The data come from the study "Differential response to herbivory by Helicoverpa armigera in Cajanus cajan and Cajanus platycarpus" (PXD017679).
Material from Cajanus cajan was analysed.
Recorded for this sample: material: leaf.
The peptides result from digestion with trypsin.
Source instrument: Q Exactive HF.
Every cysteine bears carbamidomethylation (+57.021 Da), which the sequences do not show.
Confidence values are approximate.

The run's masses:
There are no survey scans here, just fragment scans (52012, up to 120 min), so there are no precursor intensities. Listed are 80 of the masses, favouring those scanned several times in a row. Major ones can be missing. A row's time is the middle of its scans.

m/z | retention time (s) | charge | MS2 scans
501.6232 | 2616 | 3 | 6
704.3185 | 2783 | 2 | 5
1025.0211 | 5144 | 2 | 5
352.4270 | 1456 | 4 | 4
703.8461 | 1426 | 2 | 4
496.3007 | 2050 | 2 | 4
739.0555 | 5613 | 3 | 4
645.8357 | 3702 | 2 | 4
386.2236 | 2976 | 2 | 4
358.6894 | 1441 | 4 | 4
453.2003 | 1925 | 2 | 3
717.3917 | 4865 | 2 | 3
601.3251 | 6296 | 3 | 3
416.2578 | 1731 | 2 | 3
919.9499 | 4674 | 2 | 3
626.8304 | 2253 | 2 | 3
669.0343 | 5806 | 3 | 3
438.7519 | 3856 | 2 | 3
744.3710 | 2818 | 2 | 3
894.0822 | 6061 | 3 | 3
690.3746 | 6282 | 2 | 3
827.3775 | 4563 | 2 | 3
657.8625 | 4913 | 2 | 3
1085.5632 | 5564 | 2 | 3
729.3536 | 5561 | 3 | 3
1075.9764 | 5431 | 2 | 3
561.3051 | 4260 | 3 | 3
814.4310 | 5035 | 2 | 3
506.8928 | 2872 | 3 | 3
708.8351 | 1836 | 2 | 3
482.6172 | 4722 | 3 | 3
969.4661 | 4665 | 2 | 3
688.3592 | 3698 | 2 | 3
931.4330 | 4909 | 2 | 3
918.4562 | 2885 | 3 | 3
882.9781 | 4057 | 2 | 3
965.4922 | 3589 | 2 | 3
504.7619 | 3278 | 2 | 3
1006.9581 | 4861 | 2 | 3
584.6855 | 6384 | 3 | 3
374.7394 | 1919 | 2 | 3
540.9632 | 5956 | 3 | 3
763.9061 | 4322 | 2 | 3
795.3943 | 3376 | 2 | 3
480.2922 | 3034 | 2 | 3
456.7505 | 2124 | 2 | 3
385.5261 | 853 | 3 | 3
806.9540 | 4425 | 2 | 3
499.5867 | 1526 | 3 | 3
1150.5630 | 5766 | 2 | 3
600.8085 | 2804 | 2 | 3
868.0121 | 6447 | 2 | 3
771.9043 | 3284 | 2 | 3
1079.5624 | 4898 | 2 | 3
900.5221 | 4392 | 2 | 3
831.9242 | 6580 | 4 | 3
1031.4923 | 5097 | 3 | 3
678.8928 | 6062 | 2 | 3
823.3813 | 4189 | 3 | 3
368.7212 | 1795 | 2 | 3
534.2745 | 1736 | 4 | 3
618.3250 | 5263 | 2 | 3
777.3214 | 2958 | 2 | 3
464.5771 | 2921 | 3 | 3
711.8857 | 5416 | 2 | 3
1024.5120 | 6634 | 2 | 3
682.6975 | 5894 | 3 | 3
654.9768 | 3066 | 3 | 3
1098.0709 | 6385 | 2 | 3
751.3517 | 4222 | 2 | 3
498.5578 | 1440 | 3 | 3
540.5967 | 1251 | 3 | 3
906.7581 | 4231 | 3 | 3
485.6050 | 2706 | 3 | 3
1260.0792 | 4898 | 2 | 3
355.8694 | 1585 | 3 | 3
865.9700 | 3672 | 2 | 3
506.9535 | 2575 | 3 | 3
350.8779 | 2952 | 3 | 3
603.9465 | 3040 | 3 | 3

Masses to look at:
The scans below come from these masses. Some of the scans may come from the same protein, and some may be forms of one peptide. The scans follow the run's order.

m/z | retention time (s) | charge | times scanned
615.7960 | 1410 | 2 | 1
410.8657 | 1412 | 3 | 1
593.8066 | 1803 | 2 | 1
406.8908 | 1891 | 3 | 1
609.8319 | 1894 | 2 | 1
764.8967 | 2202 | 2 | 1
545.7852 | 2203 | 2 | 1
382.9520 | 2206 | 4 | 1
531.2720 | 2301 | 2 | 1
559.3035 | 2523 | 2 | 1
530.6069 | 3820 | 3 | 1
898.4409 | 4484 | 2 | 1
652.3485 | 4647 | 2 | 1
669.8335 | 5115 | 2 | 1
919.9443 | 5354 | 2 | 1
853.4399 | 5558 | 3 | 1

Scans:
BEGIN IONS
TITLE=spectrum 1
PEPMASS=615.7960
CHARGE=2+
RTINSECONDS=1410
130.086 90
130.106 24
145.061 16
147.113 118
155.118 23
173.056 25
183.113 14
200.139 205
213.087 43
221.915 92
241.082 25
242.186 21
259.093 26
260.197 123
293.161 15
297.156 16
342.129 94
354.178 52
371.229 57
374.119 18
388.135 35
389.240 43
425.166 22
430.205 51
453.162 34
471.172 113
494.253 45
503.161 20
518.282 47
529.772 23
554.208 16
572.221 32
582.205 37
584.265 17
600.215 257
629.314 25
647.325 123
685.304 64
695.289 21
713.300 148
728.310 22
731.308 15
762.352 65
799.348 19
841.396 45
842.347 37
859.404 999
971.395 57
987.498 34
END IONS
Identified fragments:
- 147.113: y1 +K
- 260.197: y2 +L
- 389.240: y3 +E
- 518.282: y4 +E
- 647.325: y5 +E
- 762.352: y6 +D
- 859.404: y7 +P
- 430.205: y7²⁺
- 987.498: y8 +K
- 494.253: y8²⁺
- 529.772: y9²⁺ +A
- 173.056: b2 +GD
- 584.265: b6
- 842.347: b8 +EE
- 971.395: b9 +E
- 130.086: y1-NH3
- 242.186: y2-H2O
- 371.229: y3-H2O
- 629.314: y5-H2O
- 841.396: y7-H2O
- 354.178: b4-H2O
- 145.061: a2
- 200.139: internal AK
- 213.087: internal PD
- 241.082: internal EE-H2O
- 259.093: internal EE
- 342.129: internal PDE
- 374.119: internal DEE
- 388.135: internal EEE
- 471.172: internal PDEE
- 503.161: internal DEEE
- 600.215: internal PDEEE
- 713.300: internal PDEEEL
Best hit: GDAKPDEEELK - confident

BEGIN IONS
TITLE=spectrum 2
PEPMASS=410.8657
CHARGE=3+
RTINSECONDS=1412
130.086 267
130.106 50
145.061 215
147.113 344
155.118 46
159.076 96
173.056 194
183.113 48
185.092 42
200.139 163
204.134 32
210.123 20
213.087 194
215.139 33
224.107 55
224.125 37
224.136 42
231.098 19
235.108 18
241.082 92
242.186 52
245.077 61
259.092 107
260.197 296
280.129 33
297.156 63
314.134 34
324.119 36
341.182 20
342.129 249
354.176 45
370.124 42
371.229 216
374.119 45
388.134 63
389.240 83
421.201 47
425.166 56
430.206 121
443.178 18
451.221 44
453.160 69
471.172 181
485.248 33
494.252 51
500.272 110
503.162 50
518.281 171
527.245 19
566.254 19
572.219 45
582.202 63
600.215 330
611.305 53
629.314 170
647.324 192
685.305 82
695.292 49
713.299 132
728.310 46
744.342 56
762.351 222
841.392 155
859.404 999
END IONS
The same neutral mass as scan 1, at another charge and at about the same time. Recurring here: that scan's y2, y3, y4, y5, y6, y7, y7²⁺ and y8²⁺.
Identified fragments:
- 147.113: y1 +K
- 260.197: y2 +L
- 389.240: y3 +E
- 518.281: y4 +E
- 647.324: y5 +E
- 762.351: y6 +D
- 859.404: y7 +P
- 430.206: y7²⁺
- 494.252: y8²⁺ +K
- 173.056: b2 +GD
- 130.086: y1-NH3
- 242.186: y2-H2O
- 371.229: y3-H2O
- 500.272: y4-H2O
- 629.314: y5-H2O
- 744.342: y6-H2O
- 841.392: y7-H2O
- 421.201: y7-H2O²⁺
- 485.248: y8-H2O²⁺
- 354.176: b4-H2O
- 566.254: b6-H2O
- 145.061: a2
- 185.092: internal PD-CO
- 200.139: internal AK
- 213.087: internal PD
- 231.098: internal EE-CO
- 241.082: internal EE-H2O
- 245.077: internal DE
- 259.092: internal EE
- 324.119: internal PDE-H2O
- 341.182: internal KPD
- 342.129: internal PDE
- 370.124: internal EEE-H2O
- 374.119: internal DEE
- 388.134: internal EEE
- 471.172: internal PDEE
- 503.162: internal DEEE
- 600.215: internal PDEEE
- 713.299: internal PDEEEL
Best hit: GDAKPDEEELK - confident

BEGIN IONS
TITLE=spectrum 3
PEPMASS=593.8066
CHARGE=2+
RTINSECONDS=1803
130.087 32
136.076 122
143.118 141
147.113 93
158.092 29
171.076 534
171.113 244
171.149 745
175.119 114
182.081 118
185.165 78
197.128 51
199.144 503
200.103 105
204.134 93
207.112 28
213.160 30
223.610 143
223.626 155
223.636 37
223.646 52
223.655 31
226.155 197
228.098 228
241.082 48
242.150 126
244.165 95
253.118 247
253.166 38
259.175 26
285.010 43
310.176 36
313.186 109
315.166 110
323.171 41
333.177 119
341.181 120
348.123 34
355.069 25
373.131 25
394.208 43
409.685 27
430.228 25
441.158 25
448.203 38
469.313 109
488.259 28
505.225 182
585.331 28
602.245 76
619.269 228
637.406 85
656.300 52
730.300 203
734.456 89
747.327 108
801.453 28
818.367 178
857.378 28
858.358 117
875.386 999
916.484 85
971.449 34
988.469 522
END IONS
Identified fragments:
- 147.113: y1 +K
- 204.134: y2 +G
- 333.177: y3 +E
- 448.203: y4 +D
- 505.225: y5 +G
- 619.269: y6 +N
- 747.327: y7 +Q
- 818.367: y8 +A
- 409.685: y8²⁺
- 875.386: y9 +G
- 988.469: y10 +I
- 199.144: b2 +VV
- 130.087: y1-NH3
- 315.166: y3-H2O
- 602.245: y6-NH3
- 730.300: y7-NH3
- 857.378: y9-H2O
- 858.358: y9-NH3
- 971.449: y10-NH3
- 171.149: a2
- 143.118: internal IG-CO
- 171.113: internal IG
- 185.165: internal VI-CO
- 200.103: internal AQ
- 213.160: internal VI
- 242.150: internal IGA
Best hit: VVIGAQNGDEGK - confident

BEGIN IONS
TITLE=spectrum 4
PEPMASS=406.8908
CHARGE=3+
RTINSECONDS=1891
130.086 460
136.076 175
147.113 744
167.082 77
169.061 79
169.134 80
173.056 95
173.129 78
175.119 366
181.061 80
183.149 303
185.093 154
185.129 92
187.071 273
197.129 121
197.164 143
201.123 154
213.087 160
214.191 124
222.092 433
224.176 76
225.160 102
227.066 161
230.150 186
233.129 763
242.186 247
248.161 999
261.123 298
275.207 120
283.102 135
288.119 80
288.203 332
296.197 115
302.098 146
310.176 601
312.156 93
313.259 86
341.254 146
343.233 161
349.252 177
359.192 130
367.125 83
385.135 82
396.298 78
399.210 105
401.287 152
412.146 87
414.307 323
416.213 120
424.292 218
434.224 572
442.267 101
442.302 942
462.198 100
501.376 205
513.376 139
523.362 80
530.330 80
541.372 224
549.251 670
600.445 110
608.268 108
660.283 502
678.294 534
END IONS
Identified fragments:
- 147.113: y1 +K
- 248.161: y2 +T
- 434.224: y4 +GE
- 549.251: y5 +D
- 678.294: y6 +E
- 242.186: b2 +KL
- 343.233: b3 +T
- 442.302: b4 +V
- 541.372: b5 +V
- 130.086: y1-NH3
- 230.150: y2-H2O
- 359.192: y3-H2O
- 416.213: y4-H2O
- 660.283: y6-H2O
- 224.176: b2-H2O
- 225.160: b2-NH3
- 424.292: b4-H2O
- 523.362: b5-H2O
- 214.191: a2
- 414.307: a4
- 513.376: a5
- 169.061: internal GE-H2O
- 173.056: internal DG
- 173.129: internal TV-CO
- 187.071: internal GE
- 201.123: internal TV
- 288.119: internal GET
- 302.098: internal EDG
Best hit: KLTVVEDGETK - confident

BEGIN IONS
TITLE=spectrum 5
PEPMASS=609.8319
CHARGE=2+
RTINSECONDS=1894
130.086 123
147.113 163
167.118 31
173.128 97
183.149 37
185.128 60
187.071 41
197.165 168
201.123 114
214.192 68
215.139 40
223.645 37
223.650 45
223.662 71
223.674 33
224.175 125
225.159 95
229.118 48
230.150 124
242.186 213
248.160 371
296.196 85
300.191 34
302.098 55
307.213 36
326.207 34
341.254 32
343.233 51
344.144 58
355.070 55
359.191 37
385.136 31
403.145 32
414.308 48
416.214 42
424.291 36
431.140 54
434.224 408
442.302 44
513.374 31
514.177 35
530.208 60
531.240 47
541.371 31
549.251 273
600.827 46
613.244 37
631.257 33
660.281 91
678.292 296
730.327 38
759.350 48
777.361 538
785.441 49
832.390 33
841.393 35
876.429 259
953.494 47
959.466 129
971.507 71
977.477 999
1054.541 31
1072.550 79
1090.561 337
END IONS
Same neutral mass as scan 4, in a different charge state and at about the same time. Recurring here: that scan's b3, b4, b5, y1, y2, y4, y5 and y6.
Identified fragments:
- 147.113: y1 +K
- 248.160: y2 +T
- 434.224: y4 +GE
- 549.251: y5 +D
- 678.292: y6 +E
- 777.361: y7 +V
- 876.429: y8 +V
- 977.477: y9 +T
- 1090.561: y10 +L
- 242.186: b2 +KL
- 343.233: b3 +T
- 442.302: b4 +V
- 541.371: b5 +V
- 785.441: b7 +ED
- 971.507: b9 +GE
- 1072.550: b10 +T
- 130.086: y1-NH3
- 230.150: y2-H2O
- 359.191: y3-H2O
- 416.214: y4-H2O
- 531.240: y5-H2O
- 660.281: y6-H2O
- 759.350: y7-H2O
- 959.466: y9-H2O
- 224.175: b2-H2O
- 225.159: b2-NH3
- 326.207: b3-NH3
- 424.291: b4-H2O
- 953.494: b9-H2O
- 1054.541: b10-H2O
- 214.192: a2
- 414.308: a4
- 513.374: a5
- 600.827: precursor-H2O²⁺
- 173.128: internal TV-CO
- 187.071: internal GE
- 201.123: internal TV
- 215.139: internal LT
- 229.118: internal VE
- 300.191: internal TVV
- 302.098: internal EDG
- 344.144: internal VED
- 403.145: internal DGET
- 431.140: internal EDGE
Best hit: KLTVVEDGETK - confident

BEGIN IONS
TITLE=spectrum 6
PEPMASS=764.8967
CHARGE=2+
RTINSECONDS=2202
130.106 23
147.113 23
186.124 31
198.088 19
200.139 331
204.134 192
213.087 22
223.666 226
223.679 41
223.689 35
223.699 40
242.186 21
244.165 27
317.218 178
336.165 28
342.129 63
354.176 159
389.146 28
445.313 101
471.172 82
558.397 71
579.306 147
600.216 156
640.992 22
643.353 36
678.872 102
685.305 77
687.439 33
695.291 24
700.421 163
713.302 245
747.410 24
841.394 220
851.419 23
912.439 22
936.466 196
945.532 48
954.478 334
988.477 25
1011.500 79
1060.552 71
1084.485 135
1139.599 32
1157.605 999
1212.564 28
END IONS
Compared with scan 1, the neutral mass is about 298.20 Da heavier. The peaks in common include that scan's y1. Moved by the same mass: scan 1's y2 to 558.397 (y5 here), y3 to 687.439 (y6 here), y5 to 945.532 (y8 here), y6 to 1060.552 (y9 here), y7 to 1157.605 (y10 here).
Identified fragments:
- 147.113: y1 +K
- 204.134: y2 +G
- 317.218: y3 +I
- 445.313: y4 +K
- 558.397: y5 +L
- 687.439: y6 +E
- 945.532: y8 +EE
- 1060.552: y9 +D
- 1157.605: y10 +P
- 579.306: y10²⁺
- 643.353: y11²⁺ +K
- 678.872: y12²⁺ +A
- 1084.485: b10
- 1212.564: b11 +K
- 186.124: y2-H2O
- 1139.599: y10-H2O
- 354.176: b4-H2O
- 200.139: internal AK
- 213.087: internal PD
- 242.186: internal LK
- 342.129: internal PDE
- 471.172: internal PDEE
- 600.216: internal PDEEE
- 713.302: internal PDEEEL
Best hit: GDAKPDEEELKIGK - confident

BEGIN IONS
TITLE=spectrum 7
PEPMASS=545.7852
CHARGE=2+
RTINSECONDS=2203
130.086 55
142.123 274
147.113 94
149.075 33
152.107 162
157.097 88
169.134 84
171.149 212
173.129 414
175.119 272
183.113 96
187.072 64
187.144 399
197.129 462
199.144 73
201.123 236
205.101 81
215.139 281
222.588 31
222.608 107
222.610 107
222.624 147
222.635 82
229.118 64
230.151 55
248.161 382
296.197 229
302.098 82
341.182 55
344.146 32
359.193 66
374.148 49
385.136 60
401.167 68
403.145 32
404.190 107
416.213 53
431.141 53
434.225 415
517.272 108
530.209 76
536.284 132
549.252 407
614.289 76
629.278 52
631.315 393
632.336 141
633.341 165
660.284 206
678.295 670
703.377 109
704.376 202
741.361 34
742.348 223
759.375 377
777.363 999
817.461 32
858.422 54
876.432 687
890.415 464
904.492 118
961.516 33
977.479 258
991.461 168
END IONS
Compared with scan 5, the neutral mass is about 128.09 Da lighter. The peaks in common include that scan's y1, y2, y4, y5, y6, y7, y8 and y9. Shifted by that mass: that scan's b3 to 215.139 (b2 here).
Identified fragments:
- 147.113: y1 +K
- 248.161: y2 +T
- 434.225: y4 +GE
- 549.252: y5 +D
- 678.295: y6 +E
- 777.363: y7 +V
- 876.432: y8 +V
- 977.479: y9 +T
- 215.139: b2 +LT
- 130.086: y1-NH3
- 230.151: y2-H2O
- 359.193: y3-H2O
- 416.213: y4-H2O
- 660.284: y6-H2O
- 858.422: y8-H2O
- 197.129: b2-H2O
- 296.197: b3-H2O
- 187.144: a2
- 171.149: internal VV-CO
- 173.129: internal TV-CO
- 183.113: internal TV-H2O
- 187.072: internal GE
- 199.144: internal VV
- 201.123: internal TV
- 229.118: internal VE
- 302.098: internal EDG
- 344.146: internal VED
- 401.167: internal VEDG
- 403.145: internal DGET
- 431.141: internal EDGE
Best hit: LTVVEDGETK - confident

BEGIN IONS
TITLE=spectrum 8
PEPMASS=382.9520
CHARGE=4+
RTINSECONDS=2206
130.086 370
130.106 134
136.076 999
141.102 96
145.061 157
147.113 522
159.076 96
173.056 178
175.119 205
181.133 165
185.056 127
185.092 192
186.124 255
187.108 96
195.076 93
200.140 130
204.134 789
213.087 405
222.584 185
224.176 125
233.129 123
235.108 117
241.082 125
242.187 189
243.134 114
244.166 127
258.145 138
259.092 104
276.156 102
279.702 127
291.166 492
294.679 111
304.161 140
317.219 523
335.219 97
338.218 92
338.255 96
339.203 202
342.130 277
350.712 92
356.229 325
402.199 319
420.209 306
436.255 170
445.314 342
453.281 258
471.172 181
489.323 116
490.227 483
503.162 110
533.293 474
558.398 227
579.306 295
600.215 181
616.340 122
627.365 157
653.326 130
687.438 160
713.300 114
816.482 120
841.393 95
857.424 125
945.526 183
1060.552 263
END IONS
The same neutral mass as scan 6, in a different charge state and at about the same time. The peaks in common include scan 6's y2, y3, y4, y5, y6, y8, y9 and y10²⁺.
Identified fragments:
- 147.113: y1 +K
- 204.134: y2 +G
- 317.219: y3 +I
- 445.314: y4 +K
- 558.398: y5 +L
- 279.702: y5²⁺
- 687.438: y6 +E
- 816.482: y7 +E
- 945.526: y8 +E
- 1060.552: y9 +D
- 579.306: y10²⁺ +P
- 173.056: b2 +GD
- 130.086: y1-NH3
- 186.124: y2-H2O
- 187.108: y2-NH3
- 335.219: y6-H2O²⁺
- 145.061: a2
- 342.130: internal PDE
- 471.172: internal PDEE
- 503.162: internal DEEE
- 600.215: internal PDEEE
- 713.300: internal PDEEEL
Best hit: GDAKPDEEELKIGK - confident
Likely interfering peptide: KLNPYLESGK/3 at m/z 383.55, with b2 242.187, y3 291.166, b3 356.229, y4 420.209, b4 453.281, y5 533.293

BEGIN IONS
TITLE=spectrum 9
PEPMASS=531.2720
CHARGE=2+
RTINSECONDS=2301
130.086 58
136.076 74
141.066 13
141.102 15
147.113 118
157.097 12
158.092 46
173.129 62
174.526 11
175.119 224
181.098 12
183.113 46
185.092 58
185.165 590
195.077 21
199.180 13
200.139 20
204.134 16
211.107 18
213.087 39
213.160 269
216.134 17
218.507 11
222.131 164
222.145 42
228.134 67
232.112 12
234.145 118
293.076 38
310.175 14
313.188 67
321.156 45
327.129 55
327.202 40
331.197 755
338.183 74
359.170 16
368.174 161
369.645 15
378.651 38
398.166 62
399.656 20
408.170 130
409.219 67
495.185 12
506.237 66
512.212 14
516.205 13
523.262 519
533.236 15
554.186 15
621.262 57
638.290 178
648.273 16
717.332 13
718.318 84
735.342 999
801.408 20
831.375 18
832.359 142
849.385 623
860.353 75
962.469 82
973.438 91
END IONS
Identified fragments:
- 175.119: y1 +R
- 338.183: y2 +Y
- 409.219: y3 +A
- 523.262: y4 +N
- 638.290: y5 +D
- 735.342: y6 +P
- 368.174: y6²⁺
- 849.385: y7 +N
- 962.469: y8 +L
- 213.160: b2 +VL
- 327.202: b3 +N
- 158.092: y1-NH3
- 321.156: y2-NH3
- 506.237: y4-NH3
- 621.262: y5-NH3
- 717.332: y6-H2O
- 718.318: y6-NH3
- 359.170: y6-H2O²⁺
- 831.375: y7-H2O
- 832.359: y7-NH3
- 310.175: b3-NH3
- 185.165: a2
- 185.092: internal PD-CO
- 200.139: internal LN-CO
- 213.087: internal PD
- 228.134: internal LN
- 327.129: internal NPD
- 398.166: internal PDNA
- 136.076: imm Y
Best hit: VLNPDNAYR - confident

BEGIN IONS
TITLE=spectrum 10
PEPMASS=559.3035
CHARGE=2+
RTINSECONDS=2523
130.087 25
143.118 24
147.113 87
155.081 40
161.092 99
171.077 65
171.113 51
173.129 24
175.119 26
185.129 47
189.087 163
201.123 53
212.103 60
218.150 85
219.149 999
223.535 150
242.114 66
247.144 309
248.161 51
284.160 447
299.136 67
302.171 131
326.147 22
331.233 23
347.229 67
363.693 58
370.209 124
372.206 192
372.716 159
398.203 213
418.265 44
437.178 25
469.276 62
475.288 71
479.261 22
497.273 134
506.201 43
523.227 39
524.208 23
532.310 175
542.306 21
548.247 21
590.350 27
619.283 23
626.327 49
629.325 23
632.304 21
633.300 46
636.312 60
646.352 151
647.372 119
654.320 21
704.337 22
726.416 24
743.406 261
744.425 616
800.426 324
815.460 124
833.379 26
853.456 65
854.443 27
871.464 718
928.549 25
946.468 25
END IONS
Identified fragments:
- 147.113: y1 +K
- 218.150: y2 +A
- 331.233: y3 +I
- 418.265: y4 +S
- 475.288: y5 +G
- 532.310: y6 +G
- 646.352: y7 +N
- 743.406: y8 +P
- 372.206: y8²⁺
- 800.426: y9 +G
- 871.464: y10 +A
- 247.144: b2 +FV
- 130.087: y1-NH3
- 201.123: y2-NH3
- 629.325: y7-NH3
- 363.693: y8-NH3²⁺
- 853.456: y10-H2O
- 854.443: y10-NH3
- 219.149: a2
- 143.118: internal VA-CO
- 155.081: internal GP
- 171.113: internal VA
- 185.129: internal IA
- 212.103: internal PN
- 326.147: internal GPNG
Best hit: FVAGPNGGSIAK - confident
Likely interfering peptide: TSLAPGSGVVTK/2 at m/z 558.82, with b2 189.087, y2 248.161, b3 302.171, y3 347.229, y6 590.350, y7 647.372, y8 744.425, y9 815.460, y10 928.549

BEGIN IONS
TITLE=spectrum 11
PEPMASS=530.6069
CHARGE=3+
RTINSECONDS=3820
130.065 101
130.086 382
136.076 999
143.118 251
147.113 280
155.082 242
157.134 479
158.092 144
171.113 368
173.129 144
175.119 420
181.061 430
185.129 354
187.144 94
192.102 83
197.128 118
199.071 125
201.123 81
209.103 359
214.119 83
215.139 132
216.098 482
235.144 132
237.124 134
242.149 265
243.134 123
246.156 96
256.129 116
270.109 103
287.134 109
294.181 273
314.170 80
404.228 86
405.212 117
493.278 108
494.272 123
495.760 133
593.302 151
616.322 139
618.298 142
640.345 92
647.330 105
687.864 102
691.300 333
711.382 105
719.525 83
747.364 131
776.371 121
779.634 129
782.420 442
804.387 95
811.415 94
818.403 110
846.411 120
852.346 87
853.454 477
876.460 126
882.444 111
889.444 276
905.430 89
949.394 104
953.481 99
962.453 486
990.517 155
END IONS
Identified fragments:
- 147.113: y1 +K
- 294.181: y2 +F
- 493.278: y4 +AQ
- 640.345: y5 +F
- 711.382: y6 +A
- 782.420: y7 +A
- 853.454: y8 +A
- 990.517: y9 +H
- 495.760: y9²⁺
- 687.864: y13²⁺
- 216.098: b2 +SQ
- 287.134: b3 +A
- 130.086: y1-NH3
- 404.228: y3-H2O
- 405.212: y3-NH3
- 199.071: b2-NH3
- 270.109: b3-NH3
- 214.119: internal AAA
- 314.170: internal ALE
Best hit: SQALEAHAAAFAQFK - confident

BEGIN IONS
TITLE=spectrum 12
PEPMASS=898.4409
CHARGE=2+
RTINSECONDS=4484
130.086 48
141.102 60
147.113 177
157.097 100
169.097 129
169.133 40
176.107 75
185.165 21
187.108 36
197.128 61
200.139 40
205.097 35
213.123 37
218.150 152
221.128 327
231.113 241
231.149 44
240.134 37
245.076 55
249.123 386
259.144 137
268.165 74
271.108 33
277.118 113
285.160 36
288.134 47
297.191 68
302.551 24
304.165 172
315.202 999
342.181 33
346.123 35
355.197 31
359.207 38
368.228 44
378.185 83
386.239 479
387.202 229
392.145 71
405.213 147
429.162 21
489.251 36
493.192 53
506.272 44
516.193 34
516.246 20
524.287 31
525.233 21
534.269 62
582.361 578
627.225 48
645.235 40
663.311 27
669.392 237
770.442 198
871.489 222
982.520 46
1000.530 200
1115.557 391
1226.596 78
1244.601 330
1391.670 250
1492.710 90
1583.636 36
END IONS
Identified fragments:
- 147.113: y1 +K
- 218.150: y2 +A
- 315.202: y3 +P
- 386.239: y4 +A
- 582.361: y6 +PV
- 669.392: y7 +S
- 770.442: y8 +T
- 871.489: y9 +T
- 1000.530: y10 +E
- 1115.557: y11 +D
- 1244.601: y12 +E
- 1391.670: y13 +F
- 1492.710: y14 +T
- 157.097: b2 +GV
- 304.165: b3 +F
- 405.213: b4 +T
- 130.086: y1-NH3
- 200.139: y2-H2O
- 297.191: y3-H2O
- 368.228: y4-H2O
- 982.520: y10-H2O
- 1226.596: y12-H2O
- 387.202: b4-H2O
- 534.269: b5-H2O
- 663.311: b6-H2O
- 141.102: internal AP-CO
- 169.097: internal AP
- 169.133: internal PV-CO
- 197.128: internal PV
- 221.128: internal FT-CO
- 231.113: internal FT-H2O
- 240.134: internal APA
- 245.076: internal ED
- 249.123: internal FT
- 268.165: internal PVA
- 277.118: internal FE
- 346.123: internal DET
- 355.197: internal SPVA
- 392.145: internal FED
- 493.192: internal TFED
- 525.233: internal FTFE
Best hit: GVFTFEDETTSPVAPAK - confident

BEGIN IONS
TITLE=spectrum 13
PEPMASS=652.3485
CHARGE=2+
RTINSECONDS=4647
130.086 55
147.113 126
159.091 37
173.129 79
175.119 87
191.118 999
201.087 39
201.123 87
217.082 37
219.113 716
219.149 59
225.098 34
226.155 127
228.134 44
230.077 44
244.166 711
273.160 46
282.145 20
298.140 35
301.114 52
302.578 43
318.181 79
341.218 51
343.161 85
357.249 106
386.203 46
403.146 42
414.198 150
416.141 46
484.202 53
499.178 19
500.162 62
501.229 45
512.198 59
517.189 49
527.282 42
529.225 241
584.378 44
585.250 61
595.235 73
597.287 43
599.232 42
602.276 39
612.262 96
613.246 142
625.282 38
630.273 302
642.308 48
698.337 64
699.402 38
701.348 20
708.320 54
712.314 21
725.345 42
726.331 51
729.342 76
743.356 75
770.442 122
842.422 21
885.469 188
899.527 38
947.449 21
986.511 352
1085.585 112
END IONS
Identified fragments:
- 147.113: y1 +K
- 244.166: y2 +P
- 357.249: y3 +I
- 584.378: y5 +NL
- 699.402: y6 +D
- 770.442: y7 +A
- 885.469: y8 +D
- 986.511: y9 +T
- 1085.585: y10 +V
- 219.113: b2 +AF
- 318.181: b3 +V
- 947.449: b9
- 130.086: y1-NH3
- 226.155: y2-H2O
- 191.118: a2
- 173.129: internal VT-CO
- 201.123: internal VT
- 217.082: internal TD
- 228.134: internal NL
- 230.077: internal DN
- 301.114: internal ADN
- 341.218: internal NLI
- 343.161: internal DNL
- 403.146: internal TDAD
- 414.198: internal ADNL
- 416.141: internal DADN
Best hit: AFVTDADNLIPK - confident

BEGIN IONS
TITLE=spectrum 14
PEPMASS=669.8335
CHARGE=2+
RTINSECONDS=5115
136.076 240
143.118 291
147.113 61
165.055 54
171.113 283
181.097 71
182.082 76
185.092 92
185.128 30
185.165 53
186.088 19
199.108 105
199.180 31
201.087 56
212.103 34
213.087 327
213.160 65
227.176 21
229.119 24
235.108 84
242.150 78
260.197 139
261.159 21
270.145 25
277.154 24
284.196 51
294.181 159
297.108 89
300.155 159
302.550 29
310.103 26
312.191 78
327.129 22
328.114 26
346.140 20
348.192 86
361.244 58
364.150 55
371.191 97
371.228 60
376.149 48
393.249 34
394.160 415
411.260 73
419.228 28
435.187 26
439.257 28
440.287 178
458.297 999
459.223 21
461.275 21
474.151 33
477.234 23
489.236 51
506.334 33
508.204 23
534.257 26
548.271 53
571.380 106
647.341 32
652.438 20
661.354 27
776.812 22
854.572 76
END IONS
Identified fragments:
- 182.082: y1 +Y
- 297.108: y2 +D
- 394.160: y3 +P
- 508.204: y4 +N
- 171.113: b2 +AV
- 300.155: b3 +E
- 371.191: b4 +A
- 534.257: b5 +Y
- 647.341: b6 +L
- 376.149: y3-H2O
- 143.118: a2
- 327.129: internal NPD
- 346.140: internal EAY-H2O
- 348.192: internal AYL
- 364.150: internal EAY
- 461.275: internal AYLL
- 477.234: internal EAYL
- 136.076: imm Y
Best hit: AVEAYLLANPDY - confident

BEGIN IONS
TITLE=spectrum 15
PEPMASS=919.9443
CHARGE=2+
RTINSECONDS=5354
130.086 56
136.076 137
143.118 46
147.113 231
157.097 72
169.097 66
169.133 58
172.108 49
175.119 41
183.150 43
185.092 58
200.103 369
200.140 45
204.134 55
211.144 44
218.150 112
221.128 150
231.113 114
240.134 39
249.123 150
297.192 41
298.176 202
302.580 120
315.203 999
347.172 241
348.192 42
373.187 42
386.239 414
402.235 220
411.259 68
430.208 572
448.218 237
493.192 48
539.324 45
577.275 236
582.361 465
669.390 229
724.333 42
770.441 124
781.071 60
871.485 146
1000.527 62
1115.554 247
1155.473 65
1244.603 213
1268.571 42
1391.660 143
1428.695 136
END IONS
Compared with scan 12, this peptide measures about 43.01 Da heavier. Shared peaks include that scan's y6, y7, y8, y9, y10, y11, y12 and y13. Shifted by that mass: that scan's b2 to 200.103, b3 to 347.172, b4 to 448.218.
Identified fragments:
- 147.113: y1 +K
- 218.150: y2 +A
- 315.203: y3 +P
- 386.239: y4 +A
- 582.361: y6 +PV
- 669.390: y7 +S
- 770.441: y8 +T
- 871.485: y9 +T
- 1000.527: y10 +E
- 1115.554: y11 +D
- 1244.603: y12 +E
- 1391.660: y13 +F
- 200.103: b2 +[Carbamyl]-GV
- 347.172: b3 +F
- 448.218: b4 +T
- 724.333: b6 +FE
- 130.086: y1-NH3
- 200.140: y2-H2O
- 297.192: y3-H2O
- 298.176: y3-NH3
- 430.208: b4-H2O
- 577.275: b5-H2O
- 172.108: a2
- 157.097: internal SP-CO
- 169.097: internal AP
- 185.092: internal SP
- 221.128: internal FT-CO
- 231.113: internal FT-H2O
- 240.134: internal APA
- 249.123: internal FT
- 348.192: internal VFT
- 493.192: internal TFED
Best hit: [Carbamyl]-GVFTFEDETTSPVAPAK - probable

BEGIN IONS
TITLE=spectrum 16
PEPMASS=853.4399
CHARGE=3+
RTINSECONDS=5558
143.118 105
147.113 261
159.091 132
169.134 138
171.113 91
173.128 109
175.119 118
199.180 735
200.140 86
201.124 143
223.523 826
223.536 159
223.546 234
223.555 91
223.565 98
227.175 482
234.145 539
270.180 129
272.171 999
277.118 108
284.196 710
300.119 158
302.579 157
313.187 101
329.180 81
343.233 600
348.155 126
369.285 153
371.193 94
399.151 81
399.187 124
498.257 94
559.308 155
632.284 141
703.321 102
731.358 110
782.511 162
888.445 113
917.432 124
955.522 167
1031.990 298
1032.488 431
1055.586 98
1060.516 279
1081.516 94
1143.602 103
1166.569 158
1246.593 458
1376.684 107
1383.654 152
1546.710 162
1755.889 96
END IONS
Identified fragments:
- 147.113: y1 +K
- 343.233: y3 +PV
- 559.308: y5 +SE
- 731.358: y7 +GD
- 1060.516: y10 +SIE
- 1246.593: y11 +W
- 1383.654: y12 +H
- 1546.710: y13 +Y
- 917.432: y16²⁺ +TSV
- 1031.990: y18²⁺ +TQ
- 1081.516: y19²⁺ +V
- 1166.569: y21²⁺ +GL
- 227.175: b2 +LL
- 284.196: b3 +G
- 199.180: a2
- 143.118: internal LG-CO
- 171.113: internal LG
- 173.128: internal VT-CO
- 201.124: internal VT
- 270.180: internal GLV
- 329.180: internal VTQ
- 159.091: imm W
- 1032.488: y18²⁺+i
Best hit: LLGLVTQTSVYHWSIEGDSEPVK - confident

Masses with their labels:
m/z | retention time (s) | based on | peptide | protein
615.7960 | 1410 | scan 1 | GDAKPDEEELK | Stress-induced protein SAM22 (A0A151SSV3)
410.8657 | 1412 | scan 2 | GDAKPDEEELK | Stress-induced protein SAM22 (A0A151SSV3)
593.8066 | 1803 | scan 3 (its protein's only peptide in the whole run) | VVIGAQNGDEGK | Beta-fructofuranosidase, insoluble isoenzyme CWINV3 (A0A151TYR8) (rests on one peptide)
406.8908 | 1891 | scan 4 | KLTVVEDGETK | Stress-induced protein SAM22 (A0A151SSV3)
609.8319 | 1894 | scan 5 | KLTVVEDGETK | Stress-induced protein SAM22 (A0A151SSV3)
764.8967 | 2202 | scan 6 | GDAKPDEEELKIGK | Stress-induced protein SAM22 (A0A151SSV3)
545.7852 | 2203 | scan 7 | LTVVEDGETK | Stress-induced protein SAM22 (A0A151SSV3)
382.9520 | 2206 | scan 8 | GDAKPDEEELKIGK | Stress-induced protein SAM22 (A0A151SSV3)
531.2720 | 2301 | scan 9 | VLNPDNAYR | a variant or close relative of Clathrin heavy chain (A0A151U1D4)
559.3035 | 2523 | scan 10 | FVAGPNGGSIAK | Stress-induced protein SAM22 (A0A151SSV3)
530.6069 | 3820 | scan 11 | SQALEAHAAAFAQFK | a variant or close relative of Clathrin heavy chain (A0A151U1D4)
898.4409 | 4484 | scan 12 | GVFTFEDETTSPVAPAK | Stress-induced protein SAM22 (A0A151SSV3)
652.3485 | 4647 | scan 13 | AFVTDADNLIPK | Stress-induced protein SAM22 (A0A151SSV3)
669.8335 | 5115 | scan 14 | AVEAYLLANPDY | Stress-induced protein SAM22 (A0A151SSV3)
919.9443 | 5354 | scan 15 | [Carbamyl]-GVFTFEDETTSPVAPAK | Stress-induced protein SAM22 (A0A151SSV3)
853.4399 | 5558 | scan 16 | LLGLVTQTSVYHWSIEGDSEPVK | a variant or close relative of Clathrin heavy chain (A0A151U1D4)

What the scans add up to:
- Scans 1, 2, 4, 5, 6, 7, 8, 10, 12, 13, 14 and 15: 8 peptides of Stress-induced protein SAM22 (KK1_004210, A0A151SSV3). These scans cover residues 2-18, 22-33, 55-65, 104-115, 124-137 and 146-157 of its 157 residues.
- Scans 9, 11 and 16: 3 peptides of Clathrin heavy chain (KK1_005682, A0A151U1D4) or of its close relatives.